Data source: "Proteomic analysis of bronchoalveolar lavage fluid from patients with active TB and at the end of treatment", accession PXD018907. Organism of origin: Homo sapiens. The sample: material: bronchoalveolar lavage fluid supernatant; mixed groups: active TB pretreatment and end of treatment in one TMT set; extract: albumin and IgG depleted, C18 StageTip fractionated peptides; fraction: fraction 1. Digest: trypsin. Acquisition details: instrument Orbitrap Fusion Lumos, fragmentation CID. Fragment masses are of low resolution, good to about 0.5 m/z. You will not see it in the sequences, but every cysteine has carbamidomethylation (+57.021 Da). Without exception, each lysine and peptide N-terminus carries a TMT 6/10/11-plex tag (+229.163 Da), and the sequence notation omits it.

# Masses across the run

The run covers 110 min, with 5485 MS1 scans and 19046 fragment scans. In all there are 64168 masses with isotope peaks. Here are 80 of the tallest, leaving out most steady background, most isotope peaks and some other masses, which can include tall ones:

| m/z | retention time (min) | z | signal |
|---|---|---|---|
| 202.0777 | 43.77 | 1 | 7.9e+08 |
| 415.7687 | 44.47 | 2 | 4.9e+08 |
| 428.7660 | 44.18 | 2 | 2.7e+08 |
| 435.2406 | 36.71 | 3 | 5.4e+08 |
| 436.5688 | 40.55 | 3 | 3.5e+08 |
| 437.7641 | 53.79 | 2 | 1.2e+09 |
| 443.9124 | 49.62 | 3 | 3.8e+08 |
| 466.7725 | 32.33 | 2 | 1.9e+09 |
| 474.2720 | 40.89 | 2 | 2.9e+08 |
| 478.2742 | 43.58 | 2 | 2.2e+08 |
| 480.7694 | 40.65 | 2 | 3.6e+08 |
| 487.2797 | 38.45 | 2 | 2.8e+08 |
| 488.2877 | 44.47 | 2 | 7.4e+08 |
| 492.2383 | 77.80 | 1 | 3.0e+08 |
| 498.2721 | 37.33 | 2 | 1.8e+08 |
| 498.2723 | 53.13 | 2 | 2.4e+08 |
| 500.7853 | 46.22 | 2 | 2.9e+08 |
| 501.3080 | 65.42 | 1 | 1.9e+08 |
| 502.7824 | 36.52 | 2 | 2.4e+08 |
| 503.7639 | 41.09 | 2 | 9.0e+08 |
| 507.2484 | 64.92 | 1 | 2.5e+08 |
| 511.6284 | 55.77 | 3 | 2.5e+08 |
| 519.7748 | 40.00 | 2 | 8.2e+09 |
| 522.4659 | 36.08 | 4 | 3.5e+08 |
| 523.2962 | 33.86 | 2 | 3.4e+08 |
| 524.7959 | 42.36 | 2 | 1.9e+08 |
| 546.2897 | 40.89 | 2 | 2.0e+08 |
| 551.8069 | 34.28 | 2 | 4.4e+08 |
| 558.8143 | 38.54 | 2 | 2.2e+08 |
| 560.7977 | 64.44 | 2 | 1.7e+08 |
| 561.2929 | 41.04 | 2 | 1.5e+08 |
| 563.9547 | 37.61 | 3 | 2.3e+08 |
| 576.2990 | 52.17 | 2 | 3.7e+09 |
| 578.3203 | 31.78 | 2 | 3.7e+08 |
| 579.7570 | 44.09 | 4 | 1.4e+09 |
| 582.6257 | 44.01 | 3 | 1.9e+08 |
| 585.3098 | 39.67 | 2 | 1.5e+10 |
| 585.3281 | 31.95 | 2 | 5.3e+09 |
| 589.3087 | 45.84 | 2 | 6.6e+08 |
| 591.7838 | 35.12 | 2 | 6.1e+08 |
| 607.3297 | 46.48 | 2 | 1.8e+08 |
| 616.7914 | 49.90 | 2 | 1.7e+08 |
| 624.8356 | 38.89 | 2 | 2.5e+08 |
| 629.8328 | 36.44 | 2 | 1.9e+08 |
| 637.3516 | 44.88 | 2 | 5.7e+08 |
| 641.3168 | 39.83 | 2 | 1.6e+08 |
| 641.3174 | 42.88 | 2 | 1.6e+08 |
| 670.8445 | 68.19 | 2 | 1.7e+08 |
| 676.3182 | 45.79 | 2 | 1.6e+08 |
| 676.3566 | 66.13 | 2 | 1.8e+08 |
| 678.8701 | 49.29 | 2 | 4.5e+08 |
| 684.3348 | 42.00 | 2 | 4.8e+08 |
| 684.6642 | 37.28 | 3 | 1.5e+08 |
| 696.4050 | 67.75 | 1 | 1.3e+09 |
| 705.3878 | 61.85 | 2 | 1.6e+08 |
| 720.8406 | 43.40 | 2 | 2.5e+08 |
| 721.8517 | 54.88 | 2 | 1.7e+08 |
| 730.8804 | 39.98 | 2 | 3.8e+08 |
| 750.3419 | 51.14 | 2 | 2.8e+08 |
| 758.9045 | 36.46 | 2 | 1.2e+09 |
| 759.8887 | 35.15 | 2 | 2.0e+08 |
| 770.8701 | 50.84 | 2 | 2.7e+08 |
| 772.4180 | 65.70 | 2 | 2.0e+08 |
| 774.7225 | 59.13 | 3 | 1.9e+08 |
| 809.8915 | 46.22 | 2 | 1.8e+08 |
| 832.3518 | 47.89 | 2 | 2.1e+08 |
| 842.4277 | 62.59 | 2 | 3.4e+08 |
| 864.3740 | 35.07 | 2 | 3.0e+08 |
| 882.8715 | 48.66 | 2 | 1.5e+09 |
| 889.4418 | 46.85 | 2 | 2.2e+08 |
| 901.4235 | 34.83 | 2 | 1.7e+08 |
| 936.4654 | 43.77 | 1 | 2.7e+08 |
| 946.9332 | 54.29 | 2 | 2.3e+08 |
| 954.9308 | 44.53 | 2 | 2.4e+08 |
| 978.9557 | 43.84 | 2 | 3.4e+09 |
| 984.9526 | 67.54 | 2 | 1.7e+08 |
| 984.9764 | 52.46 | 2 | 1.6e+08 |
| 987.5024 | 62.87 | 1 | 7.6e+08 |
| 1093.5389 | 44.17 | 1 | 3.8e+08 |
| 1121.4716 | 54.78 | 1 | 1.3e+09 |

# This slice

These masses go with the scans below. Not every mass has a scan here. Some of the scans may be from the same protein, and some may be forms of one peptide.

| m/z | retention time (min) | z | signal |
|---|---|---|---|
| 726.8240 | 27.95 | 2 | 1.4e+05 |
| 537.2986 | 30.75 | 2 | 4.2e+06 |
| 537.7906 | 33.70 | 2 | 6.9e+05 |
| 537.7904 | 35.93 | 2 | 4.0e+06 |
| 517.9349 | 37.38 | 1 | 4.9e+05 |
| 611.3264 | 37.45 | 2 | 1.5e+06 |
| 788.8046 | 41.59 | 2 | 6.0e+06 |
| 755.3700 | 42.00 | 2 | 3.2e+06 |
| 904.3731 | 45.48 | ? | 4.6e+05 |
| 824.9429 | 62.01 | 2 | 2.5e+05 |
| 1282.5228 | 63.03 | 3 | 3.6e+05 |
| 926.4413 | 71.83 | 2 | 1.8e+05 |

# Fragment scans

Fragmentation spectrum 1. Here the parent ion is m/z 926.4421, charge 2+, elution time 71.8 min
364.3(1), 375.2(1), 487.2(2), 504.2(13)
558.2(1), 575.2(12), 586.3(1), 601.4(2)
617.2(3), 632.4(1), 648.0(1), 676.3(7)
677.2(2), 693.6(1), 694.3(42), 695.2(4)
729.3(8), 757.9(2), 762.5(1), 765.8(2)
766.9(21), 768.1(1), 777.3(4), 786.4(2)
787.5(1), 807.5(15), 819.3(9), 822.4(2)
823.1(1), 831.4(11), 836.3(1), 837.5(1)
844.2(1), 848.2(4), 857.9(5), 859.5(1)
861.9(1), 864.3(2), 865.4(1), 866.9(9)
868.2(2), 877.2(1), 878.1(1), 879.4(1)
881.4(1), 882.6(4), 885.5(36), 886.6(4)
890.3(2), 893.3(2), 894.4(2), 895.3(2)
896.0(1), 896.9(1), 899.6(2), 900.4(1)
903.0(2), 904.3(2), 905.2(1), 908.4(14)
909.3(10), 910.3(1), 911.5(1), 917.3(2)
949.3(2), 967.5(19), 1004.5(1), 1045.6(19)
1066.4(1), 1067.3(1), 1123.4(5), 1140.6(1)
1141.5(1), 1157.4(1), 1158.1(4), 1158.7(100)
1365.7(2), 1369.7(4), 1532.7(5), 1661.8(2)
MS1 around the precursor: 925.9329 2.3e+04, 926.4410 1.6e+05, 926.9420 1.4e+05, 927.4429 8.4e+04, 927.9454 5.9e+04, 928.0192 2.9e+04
Sequences that fit:
* EQGGQGVCLPNYEAT (prob. 99%)
Source protein: IgGFc-binding protein (FCGBP, Q9Y6R7)
Marked peaks:
m/z 487.2: b_2
m/z 676.3: y_6-H2O
m/z 694.3: y_6
m/z 695.2: y_6 M+1
m/z 729.3: b_5
m/z 786.4: b_6
m/z 787.5: b_6 M+1
m/z 807.5: y_7
m/z 885.5: b_7
m/z 886.6: b_7 M+1
m/z 967.5: y_8
m/z 1045.6: b_8
m/z 1123.4: y_10
m/z 1158.7: b_9
m/z 1369.7: b_11
m/z 1532.7: b_12
m/z 1661.8: b_13

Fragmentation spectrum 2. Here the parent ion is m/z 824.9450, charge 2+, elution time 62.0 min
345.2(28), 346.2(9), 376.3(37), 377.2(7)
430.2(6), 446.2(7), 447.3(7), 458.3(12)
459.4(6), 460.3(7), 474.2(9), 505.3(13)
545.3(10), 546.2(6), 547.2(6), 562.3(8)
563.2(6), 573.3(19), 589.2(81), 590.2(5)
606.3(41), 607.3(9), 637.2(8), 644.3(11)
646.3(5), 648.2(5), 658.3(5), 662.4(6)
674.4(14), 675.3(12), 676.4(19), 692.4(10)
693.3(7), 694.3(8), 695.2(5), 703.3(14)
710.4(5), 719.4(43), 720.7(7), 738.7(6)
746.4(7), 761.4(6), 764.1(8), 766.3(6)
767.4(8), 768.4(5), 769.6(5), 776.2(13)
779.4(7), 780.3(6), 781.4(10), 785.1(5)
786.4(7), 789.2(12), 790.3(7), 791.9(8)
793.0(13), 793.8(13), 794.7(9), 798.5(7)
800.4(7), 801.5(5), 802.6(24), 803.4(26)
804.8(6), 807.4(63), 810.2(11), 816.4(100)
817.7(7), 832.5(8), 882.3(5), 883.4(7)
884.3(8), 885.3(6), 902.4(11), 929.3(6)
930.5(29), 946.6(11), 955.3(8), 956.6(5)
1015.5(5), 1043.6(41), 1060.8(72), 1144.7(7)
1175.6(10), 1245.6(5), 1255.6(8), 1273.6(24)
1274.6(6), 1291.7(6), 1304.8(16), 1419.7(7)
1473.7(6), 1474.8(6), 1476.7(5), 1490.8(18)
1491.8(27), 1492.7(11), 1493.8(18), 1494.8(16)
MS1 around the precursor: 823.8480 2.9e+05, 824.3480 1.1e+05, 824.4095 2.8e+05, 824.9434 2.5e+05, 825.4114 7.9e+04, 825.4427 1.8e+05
Sequences that fit:
* DEDNNLLTEK (prob. 99%)
Source protein: SPARC (SPARC, P09486)
Marked peaks:
m/z 345.2: b_1
m/z 376.3: y_1
m/z 377.2: y_1 M+1
m/z 446.2: a_2
m/z 474.2: b_2
m/z 505.3: y_2
m/z 589.2: b_3
m/z 590.2: b_3 M+1
m/z 606.3: y_3
m/z 607.3: y_3 M+1
m/z 703.3: b_4
m/z 719.4: y_4
m/z 800.4: b_5-NH3
m/z 816.4: parent-H2O^2
m/z 832.5: y_5
m/z 930.5: b_6
m/z 946.6: y_6
m/z 1015.5: a_7
m/z 1043.6: b_7
m/z 1060.8: y_7
m/z 1144.7: b_8
m/z 1175.6: y_8
m/z 1255.6: b_9-H2O
m/z 1273.6: b_9
m/z 1274.6: b_9 M+1
m/z 1304.8: y_9

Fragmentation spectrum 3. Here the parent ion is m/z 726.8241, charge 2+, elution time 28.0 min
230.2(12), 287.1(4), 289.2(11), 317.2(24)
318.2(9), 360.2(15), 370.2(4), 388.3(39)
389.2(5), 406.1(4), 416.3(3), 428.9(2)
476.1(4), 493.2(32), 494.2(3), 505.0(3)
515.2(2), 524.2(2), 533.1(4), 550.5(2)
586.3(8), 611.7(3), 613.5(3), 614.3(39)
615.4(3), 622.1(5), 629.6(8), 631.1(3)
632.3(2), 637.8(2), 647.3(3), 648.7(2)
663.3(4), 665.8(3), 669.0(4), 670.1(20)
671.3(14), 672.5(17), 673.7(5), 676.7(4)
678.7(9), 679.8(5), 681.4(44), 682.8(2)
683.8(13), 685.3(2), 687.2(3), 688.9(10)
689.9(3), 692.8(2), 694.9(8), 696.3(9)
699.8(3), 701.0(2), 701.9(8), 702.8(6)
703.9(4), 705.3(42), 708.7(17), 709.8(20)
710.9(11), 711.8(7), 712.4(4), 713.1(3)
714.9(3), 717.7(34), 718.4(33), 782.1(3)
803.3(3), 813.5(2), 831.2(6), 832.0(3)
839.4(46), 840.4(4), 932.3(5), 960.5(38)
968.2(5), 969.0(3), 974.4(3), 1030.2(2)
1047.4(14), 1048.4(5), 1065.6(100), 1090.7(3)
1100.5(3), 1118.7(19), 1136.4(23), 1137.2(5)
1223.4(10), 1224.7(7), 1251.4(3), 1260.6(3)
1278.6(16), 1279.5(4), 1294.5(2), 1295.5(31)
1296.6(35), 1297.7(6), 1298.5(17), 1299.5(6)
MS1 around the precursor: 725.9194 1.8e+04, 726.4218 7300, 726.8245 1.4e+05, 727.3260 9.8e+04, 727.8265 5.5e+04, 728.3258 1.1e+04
Sequences that fit:
* SAPEGCESACR (prob. 99%)
Source protein: IgGFc-binding protein (FCGBP, Q9Y6R7)
Marked peaks:
m/z 289.2: a_1
m/z 317.2: b_1
m/z 360.2: a_2
m/z 370.2: b_2-H2O
m/z 388.3: b_2
m/z 406.1: y_3
m/z 493.2: y_4
m/z 494.2: y_4 M+1
m/z 586.3: a_4
m/z 614.3: b_4
m/z 615.4: b_4 M+1
m/z 717.7: parent-H2O^2
m/z 813.5: b_6-H2O
m/z 839.4: y_7
m/z 840.4: y_7 M+1
m/z 960.5: b_7
m/z 1047.4: b_8
m/z 1065.6: y_9
m/z 1100.5: b_9-H2O
m/z 1118.7: b_9
m/z 1136.4: y_10
m/z 1137.2: y_10 M+1
m/z 1260.6: b_10-H2O
m/z 1278.6: b_10
m/z 1279.5: b_10 M+1

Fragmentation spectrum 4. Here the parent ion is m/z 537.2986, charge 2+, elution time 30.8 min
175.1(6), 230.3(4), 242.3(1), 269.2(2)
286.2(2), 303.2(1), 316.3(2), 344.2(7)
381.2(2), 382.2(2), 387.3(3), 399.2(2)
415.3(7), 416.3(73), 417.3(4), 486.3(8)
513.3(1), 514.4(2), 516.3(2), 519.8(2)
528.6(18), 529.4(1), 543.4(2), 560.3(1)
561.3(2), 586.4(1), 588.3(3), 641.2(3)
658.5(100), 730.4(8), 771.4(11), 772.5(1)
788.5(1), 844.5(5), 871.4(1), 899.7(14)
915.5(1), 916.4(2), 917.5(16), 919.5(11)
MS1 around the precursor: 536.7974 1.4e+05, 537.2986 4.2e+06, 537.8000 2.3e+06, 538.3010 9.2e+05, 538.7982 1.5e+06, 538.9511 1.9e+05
Sequences that fit:
* NAAGDLQR (prob. 99%)
Source protein: IgGFc-binding protein (FCGBP, Q9Y6R7)
Marked peaks:
m/z 175.1: y_1
m/z 286.2: y_2-NH3
m/z 303.2: y_2
m/z 344.2: b_1
m/z 387.3: a_2
m/z 415.3: b_2
m/z 416.3: y_3
m/z 417.3: y_3 M+1
m/z 486.3: b_3
m/z 528.6: parent-H2O^2
m/z 543.4: b_4
m/z 588.3: y_5
m/z 658.5: b_5
m/z 730.4: y_7
m/z 771.4: b_6
m/z 772.5: b_6 M+1
m/z 899.7: b_7

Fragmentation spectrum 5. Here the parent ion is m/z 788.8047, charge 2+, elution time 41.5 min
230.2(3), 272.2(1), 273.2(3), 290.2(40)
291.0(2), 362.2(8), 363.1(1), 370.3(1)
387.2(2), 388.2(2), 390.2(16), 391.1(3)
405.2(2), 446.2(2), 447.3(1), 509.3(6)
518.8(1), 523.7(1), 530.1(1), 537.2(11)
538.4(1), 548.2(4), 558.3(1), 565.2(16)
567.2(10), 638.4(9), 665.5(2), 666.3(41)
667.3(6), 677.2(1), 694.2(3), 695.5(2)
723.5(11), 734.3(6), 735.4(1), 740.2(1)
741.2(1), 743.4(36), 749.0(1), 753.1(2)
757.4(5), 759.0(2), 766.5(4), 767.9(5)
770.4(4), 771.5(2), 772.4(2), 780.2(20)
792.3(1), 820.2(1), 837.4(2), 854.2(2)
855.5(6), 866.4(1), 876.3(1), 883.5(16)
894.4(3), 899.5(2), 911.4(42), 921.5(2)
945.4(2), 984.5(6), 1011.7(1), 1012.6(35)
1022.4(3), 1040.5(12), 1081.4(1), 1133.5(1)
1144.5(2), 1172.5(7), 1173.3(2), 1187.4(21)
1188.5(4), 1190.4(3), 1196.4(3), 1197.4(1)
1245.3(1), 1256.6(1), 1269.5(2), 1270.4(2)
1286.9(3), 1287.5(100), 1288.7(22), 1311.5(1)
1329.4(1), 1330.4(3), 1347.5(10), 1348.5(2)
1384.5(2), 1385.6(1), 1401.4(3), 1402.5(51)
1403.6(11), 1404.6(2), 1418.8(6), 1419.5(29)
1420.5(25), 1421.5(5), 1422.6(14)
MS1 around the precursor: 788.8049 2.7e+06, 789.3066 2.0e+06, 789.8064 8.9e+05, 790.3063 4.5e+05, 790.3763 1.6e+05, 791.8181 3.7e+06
Sequences that fit:
* CFEGCECDDR (prob. 99%)
Source protein: IgGFc-binding protein (FCGBP, Q9Y6R7)
Marked peaks:
m/z 273.2: y_2-NH3
m/z 290.2: y_2
m/z 362.2: a_1
m/z 387.2: y_3-H2O
m/z 390.2: b_1
m/z 391.1: b_1 M+1
m/z 509.3: a_2
m/z 537.2: b_2
m/z 538.4: b_2 M+1
m/z 548.2: y_4-NH3
m/z 565.2: y_4
m/z 638.4: a_3
m/z 666.3: b_3
m/z 667.3: b_3 M+1
m/z 694.2: y_5
m/z 723.5: b_4
m/z 854.2: y_6
m/z 855.5: a_5
m/z 883.5: b_5
m/z 911.4: y_7
m/z 984.5: a_6
m/z 1022.4: y_8-H2O
m/z 1040.5: y_8
m/z 1144.5: a_7
m/z 1172.5: b_7
m/z 1173.3: b_7 M+1
m/z 1187.4: y_9
m/z 1188.5: y_9 M+1
m/z 1270.4: b_8-NH3
m/z 1287.5: b_8
m/z 1288.7: b_8 M+1
m/z 1402.5: b_9
m/z 1403.6: b_9 M+1

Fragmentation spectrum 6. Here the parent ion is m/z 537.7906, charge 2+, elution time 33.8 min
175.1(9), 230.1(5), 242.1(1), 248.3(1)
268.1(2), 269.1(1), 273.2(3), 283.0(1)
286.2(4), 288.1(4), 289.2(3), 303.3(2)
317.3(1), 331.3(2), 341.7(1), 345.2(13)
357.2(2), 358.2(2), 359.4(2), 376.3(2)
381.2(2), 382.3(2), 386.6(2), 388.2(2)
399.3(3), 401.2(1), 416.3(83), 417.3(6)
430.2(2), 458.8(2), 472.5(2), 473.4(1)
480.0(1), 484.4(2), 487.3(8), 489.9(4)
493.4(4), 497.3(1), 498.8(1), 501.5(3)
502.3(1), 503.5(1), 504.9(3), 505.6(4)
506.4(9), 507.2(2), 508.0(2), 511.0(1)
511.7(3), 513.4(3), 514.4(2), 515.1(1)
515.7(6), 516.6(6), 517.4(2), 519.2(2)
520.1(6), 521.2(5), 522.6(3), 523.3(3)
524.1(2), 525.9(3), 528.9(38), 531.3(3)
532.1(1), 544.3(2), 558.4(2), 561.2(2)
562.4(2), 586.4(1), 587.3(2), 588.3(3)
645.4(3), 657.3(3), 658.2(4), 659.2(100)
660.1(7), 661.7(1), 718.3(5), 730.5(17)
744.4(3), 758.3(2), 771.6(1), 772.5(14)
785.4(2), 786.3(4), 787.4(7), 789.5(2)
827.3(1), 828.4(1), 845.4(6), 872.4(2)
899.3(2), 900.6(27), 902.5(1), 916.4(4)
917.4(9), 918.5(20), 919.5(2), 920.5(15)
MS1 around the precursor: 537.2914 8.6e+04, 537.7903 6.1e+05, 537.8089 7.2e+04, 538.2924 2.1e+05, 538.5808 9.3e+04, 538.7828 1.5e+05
Relative to scan 4, this peptide measures about 0.98 Da heavier. Shared peaks include that scan's y_1, y_5 and y_7.
Sequences that fit:
* N(deam)AAGDLQR (prob. 99%)
Source protein: IgGFc-binding protein (FCGBP, Q9Y6R7)
Marked peaks:
m/z 175.1: y_1
m/z 345.2: b_1
m/z 416.3: y_3 or b_2
m/z 487.3: b_3
m/z 513.4: y_4-H2O
m/z 528.9: parent-H2O^2
m/z 531.3: y_4
m/z 544.3: b_4
m/z 588.3: y_5
m/z 659.2: y_6 or b_5
m/z 730.5: y_7
m/z 772.5: b_6
m/z 900.6: b_7

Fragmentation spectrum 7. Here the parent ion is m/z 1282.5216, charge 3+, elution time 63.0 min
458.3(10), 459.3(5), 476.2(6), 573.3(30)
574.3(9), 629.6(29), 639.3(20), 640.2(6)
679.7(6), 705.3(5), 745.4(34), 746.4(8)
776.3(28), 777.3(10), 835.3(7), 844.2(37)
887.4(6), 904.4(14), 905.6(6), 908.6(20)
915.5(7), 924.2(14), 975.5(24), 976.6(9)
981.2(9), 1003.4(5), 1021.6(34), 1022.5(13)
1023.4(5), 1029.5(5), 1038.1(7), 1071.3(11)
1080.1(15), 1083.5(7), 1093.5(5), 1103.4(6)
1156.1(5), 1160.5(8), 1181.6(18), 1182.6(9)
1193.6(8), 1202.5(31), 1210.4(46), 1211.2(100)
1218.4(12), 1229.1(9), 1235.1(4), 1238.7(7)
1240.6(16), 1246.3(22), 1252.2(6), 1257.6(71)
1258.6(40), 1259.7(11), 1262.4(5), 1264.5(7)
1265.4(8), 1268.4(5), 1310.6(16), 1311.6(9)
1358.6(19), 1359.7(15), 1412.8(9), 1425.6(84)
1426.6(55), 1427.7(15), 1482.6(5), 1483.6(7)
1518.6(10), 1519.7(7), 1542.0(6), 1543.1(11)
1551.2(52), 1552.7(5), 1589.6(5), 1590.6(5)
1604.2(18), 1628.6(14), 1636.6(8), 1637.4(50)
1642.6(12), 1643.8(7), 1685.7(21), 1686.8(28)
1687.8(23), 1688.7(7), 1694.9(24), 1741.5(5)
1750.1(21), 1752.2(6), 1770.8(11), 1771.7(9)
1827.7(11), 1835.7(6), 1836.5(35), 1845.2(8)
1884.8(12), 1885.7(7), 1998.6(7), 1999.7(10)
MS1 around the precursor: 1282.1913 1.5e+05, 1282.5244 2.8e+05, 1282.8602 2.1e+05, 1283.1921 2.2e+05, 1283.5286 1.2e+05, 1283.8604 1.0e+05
Sequences that fit:
* LDDGDYLCEDGCQNN(deam)CPACTPGQAQHYEGDR (prob. 45%)
* LDDGDYLCEDGCQN(deam)NCPACTPGQAQHYEGDR (prob. 30%)
* LDDGDYLCEDGCQ(deam)NNCPACTPGQAQHYEGDR (prob. 10%)
Source protein: IgGFc-binding protein (FCGBP, Q9Y6R7)
Marked peaks, taking the likeliest candidate:
m/z 458.3: b_2
m/z 476.2: y_4
m/z 573.3: b_3
m/z 574.3: b_3 M+1
m/z 629.6: y_11^2
m/z 639.3: y_5
m/z 640.2: y_5 M+1
m/z 745.4: b_5
m/z 746.4: b_5 M+1
m/z 776.3: y_6
m/z 777.3: y_6 M+1
m/z 844.2: y_15^2
m/z 887.4: y_7-NH3
m/z 904.4: y_7
m/z 905.6: y_7 M+1
m/z 924.2: y_16^2
m/z 975.5: y_8
m/z 976.6: y_8 M+1
m/z 981.2: y_17^2
m/z 1021.6: b_7
m/z 1022.5: b_7 M+1
m/z 1029.5: y_18-H2O^2
m/z 1093.5: y_19-H2O^2
m/z 1103.4: y_9
m/z 1160.5: y_10
m/z 1181.6: b_8
m/z 1211.2: y_21^2
m/z 1240.6: y_11-NH3
m/z 1257.6: y_11
m/z 1258.6: y_11 M+1
m/z 1310.6: b_9
m/z 1311.6: b_9 M+1
m/z 1358.6: y_12
m/z 1359.7: y_12 M+1
m/z 1425.6: b_10
m/z 1426.6: b_10 M+1
m/z 1482.6: b_11
m/z 1518.6: y_13
m/z 1519.7: y_13 M+1
m/z 1551.2: y_26^2
m/z 1589.6: y_14
m/z 1590.6: y_14 M+1
m/z 1604.2: b_26^2
m/z 1637.4: y_28^2
m/z 1642.6: b_12
m/z 1643.8: b_12 M+1
m/z 1685.7: b_27^2 or y_29-H2O^2
m/z 1686.8: y_15
m/z 1687.8: y_15 M+1
m/z 1694.9: y_29^2
m/z 1750.1: b_28^2
m/z 1752.2: y_30^2
m/z 1770.8: b_13
m/z 1771.7: b_13 M+1
m/z 1827.7: b_30-NH3^2 or b_30-H2O^2
m/z 1836.5: b_30^2
m/z 1884.8: b_14
m/z 1885.7: b_14 M+1

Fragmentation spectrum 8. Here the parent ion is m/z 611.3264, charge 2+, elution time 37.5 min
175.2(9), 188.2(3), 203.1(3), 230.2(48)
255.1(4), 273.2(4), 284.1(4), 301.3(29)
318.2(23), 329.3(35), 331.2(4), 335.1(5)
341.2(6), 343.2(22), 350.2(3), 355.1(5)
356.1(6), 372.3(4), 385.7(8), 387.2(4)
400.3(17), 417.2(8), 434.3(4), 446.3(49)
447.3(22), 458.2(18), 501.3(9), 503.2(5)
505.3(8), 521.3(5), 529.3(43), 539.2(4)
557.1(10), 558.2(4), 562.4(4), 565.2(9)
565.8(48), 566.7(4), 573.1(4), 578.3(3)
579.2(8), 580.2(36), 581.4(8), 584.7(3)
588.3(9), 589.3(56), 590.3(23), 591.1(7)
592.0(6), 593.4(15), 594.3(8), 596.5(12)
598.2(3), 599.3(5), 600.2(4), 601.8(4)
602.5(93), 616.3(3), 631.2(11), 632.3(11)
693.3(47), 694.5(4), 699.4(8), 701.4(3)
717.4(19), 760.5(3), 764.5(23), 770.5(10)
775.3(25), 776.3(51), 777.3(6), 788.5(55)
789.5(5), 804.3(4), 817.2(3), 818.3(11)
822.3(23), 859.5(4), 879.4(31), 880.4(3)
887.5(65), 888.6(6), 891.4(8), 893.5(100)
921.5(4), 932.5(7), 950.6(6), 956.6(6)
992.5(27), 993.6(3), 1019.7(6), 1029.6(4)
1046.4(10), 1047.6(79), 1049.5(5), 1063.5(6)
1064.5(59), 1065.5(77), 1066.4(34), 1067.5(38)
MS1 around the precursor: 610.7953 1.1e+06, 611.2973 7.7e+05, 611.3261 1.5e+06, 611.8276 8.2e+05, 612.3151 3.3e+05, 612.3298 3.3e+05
Sequences that fit:
* VAESTAVCR (prob. 99%)
Source protein: IgGFc-binding protein (FCGBP, Q9Y6R7)
Marked peaks:
m/z 175.2: y_1
m/z 301.3: a_1
m/z 318.2: y_2-NH3
m/z 329.3: b_1
m/z 335.1: y_2
m/z 372.3: a_2
m/z 400.3: b_2
m/z 417.2: y_3-NH3
m/z 434.3: y_3
m/z 501.3: a_3
m/z 505.3: y_4
m/z 529.3: b_3
m/z 588.3: y_5-H2O or a_4
m/z 598.2: b_4-H2O
m/z 602.5: parent-H2O^2
m/z 616.3: b_4
m/z 693.3: y_6
m/z 694.5: y_6 M+1
m/z 699.4: b_5-H2O
m/z 717.4: b_5
m/z 760.5: a_6
m/z 788.5: b_6
m/z 789.5: b_6 M+1
m/z 804.3: y_7-H2O
m/z 822.3: y_7
m/z 859.5: a_7
m/z 887.5: b_7
m/z 888.6: b_7 M+1
m/z 893.5: y_8
m/z 1047.6: b_8

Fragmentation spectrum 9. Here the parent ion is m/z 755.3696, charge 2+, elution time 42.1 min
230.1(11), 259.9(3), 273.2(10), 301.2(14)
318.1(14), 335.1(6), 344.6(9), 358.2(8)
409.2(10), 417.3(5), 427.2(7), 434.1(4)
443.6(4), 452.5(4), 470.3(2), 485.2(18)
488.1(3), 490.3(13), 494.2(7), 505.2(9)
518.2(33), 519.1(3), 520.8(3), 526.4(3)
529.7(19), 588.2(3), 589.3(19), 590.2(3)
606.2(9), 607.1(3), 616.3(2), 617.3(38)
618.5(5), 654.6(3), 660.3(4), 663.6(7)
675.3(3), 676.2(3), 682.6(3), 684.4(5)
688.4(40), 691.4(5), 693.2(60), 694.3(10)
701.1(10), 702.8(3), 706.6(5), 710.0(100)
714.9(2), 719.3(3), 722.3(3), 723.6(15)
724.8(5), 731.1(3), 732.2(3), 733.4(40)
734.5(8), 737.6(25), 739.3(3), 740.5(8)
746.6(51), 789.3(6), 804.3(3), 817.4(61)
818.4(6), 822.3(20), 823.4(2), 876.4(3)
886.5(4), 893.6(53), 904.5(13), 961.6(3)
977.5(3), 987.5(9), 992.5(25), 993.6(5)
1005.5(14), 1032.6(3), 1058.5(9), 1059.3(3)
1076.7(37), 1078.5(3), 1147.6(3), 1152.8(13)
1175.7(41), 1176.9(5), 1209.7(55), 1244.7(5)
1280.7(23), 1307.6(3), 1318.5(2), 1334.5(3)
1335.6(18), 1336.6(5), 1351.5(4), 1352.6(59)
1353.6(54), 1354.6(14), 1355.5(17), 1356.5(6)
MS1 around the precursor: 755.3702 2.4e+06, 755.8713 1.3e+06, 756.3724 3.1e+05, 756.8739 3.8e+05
Relative to scan 8, this peptide measures about 288.09 Da heavier. The peaks in common include that scan's y_2, y_3, y_4, y_6, y_7 and y_8. Shifted by that mass: scan 8's b_1 to 617.3 (b_4 here), b_2 to 688.4 (b_5 here), b_3 to 817.4 (b_6 here), b_4 to 904.5 (b_7 here), b_5 to 1005.5 (b_8 here).
Sequences that fit:
* AGCVAESTAVCR (prob. 99%)
Source protein: IgGFc-binding protein (FCGBP, Q9Y6R7)
Marked peaks:
m/z 273.2: a_1
m/z 301.2: b_1
m/z 318.1: y_2-NH3
m/z 335.1: y_2
m/z 358.2: b_2
m/z 417.3: y_3-NH3
m/z 434.1: y_3
m/z 490.3: a_3
m/z 505.2: y_4
m/z 518.2: b_3
m/z 519.1: b_3 M+1
m/z 589.3: y_5-NH3 or a_4
m/z 606.2: y_5
m/z 607.1: y_5 M+1
m/z 617.3: b_4
m/z 618.5: b_4 M+1
m/z 675.3: y_6-H2O
m/z 688.4: b_5
m/z 693.2: y_6
m/z 694.3: y_6 M+1
m/z 746.6: parent-H2O^2
m/z 817.4: b_6
m/z 818.4: b_6 M+1
m/z 822.3: y_7
m/z 823.4: y_7 M+1
m/z 886.5: b_7-H2O
m/z 893.6: y_8
m/z 904.5: b_7
m/z 987.5: b_8-H2O
m/z 992.5: y_9
m/z 993.6: y_9 M+1
m/z 1005.5: b_8
m/z 1058.5: b_9-H2O
m/z 1059.3: b_9-H2O M+1
m/z 1076.7: b_9
m/z 1152.8: y_10
m/z 1175.7: b_10
m/z 1176.9: b_10 M+1
m/z 1209.7: y_11
m/z 1335.6: b_11
m/z 1336.6: b_11 M+1

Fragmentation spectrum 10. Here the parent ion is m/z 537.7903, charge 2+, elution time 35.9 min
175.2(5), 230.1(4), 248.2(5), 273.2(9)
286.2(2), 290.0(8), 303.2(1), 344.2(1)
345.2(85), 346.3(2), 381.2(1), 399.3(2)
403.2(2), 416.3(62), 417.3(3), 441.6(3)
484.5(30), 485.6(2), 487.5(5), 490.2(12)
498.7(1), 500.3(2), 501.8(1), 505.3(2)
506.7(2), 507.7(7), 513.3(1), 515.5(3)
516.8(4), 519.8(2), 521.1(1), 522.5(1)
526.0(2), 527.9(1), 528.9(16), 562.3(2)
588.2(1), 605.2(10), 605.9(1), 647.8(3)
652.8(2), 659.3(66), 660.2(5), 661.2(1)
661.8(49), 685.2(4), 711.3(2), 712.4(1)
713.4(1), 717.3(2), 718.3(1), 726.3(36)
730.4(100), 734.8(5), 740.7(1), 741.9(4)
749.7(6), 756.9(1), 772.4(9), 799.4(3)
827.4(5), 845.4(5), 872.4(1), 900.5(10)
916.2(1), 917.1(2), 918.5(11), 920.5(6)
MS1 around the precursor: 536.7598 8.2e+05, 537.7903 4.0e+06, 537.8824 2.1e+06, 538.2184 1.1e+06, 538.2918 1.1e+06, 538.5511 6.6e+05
The same precursor as scan 6, but 2 min later. The peaks in common include scan 6's b_1, b_6, b_7, y_1 and y_7.
Sequences that fit:
* N(deam)AAGDLQR (prob. 99%)
Source protein: IgGFc-binding protein (FCGBP, Q9Y6R7)
Marked peaks:
m/z 175.2: y_1
m/z 345.2: b_1
m/z 416.3: y_3 or b_2
m/z 528.9: parent-H2O^2
m/z 659.3: y_6
m/z 660.2: y_6 M+1
m/z 730.4: y_7
m/z 772.4: b_6
m/z 900.5: b_7

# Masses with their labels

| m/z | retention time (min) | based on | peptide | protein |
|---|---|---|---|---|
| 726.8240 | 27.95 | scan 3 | SAPEGCESACR | FCGBP |
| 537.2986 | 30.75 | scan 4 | NAAGDLQR | FCGBP |
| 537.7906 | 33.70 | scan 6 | N(deam)AAGDLQR | FCGBP |
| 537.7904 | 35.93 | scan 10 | N(deam)AAGDLQR | FCGBP |
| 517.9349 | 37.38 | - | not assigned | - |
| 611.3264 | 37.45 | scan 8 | VAESTAVCR | FCGBP |
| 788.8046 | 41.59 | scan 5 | CFEGCECDDR | FCGBP |
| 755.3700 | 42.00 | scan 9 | AGCVAESTAVCR | FCGBP |
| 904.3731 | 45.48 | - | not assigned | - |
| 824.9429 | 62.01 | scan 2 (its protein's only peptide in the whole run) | DEDNNLLTEK | SPARC (rests on one peptide) |
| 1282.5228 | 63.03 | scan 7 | LDDGDYLCEDGCQNN(deam)CPACTPGQAQHYEGDR (site uncertain) | FCGBP |
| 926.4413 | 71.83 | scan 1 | EQGGQGVCLPNYEAT | FCGBP |

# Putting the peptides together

- Scans 1, 3, 4, 5, 6, 7, 8, 9 and 10: 7 peptides of IgGFc-binding protein (FCGBP, Q9Y6R7). These scans cover residues 462-473, 642-672, 1658-1672, 2358-2368, 4902-4909 and 5151-5160 of its 5405 residues.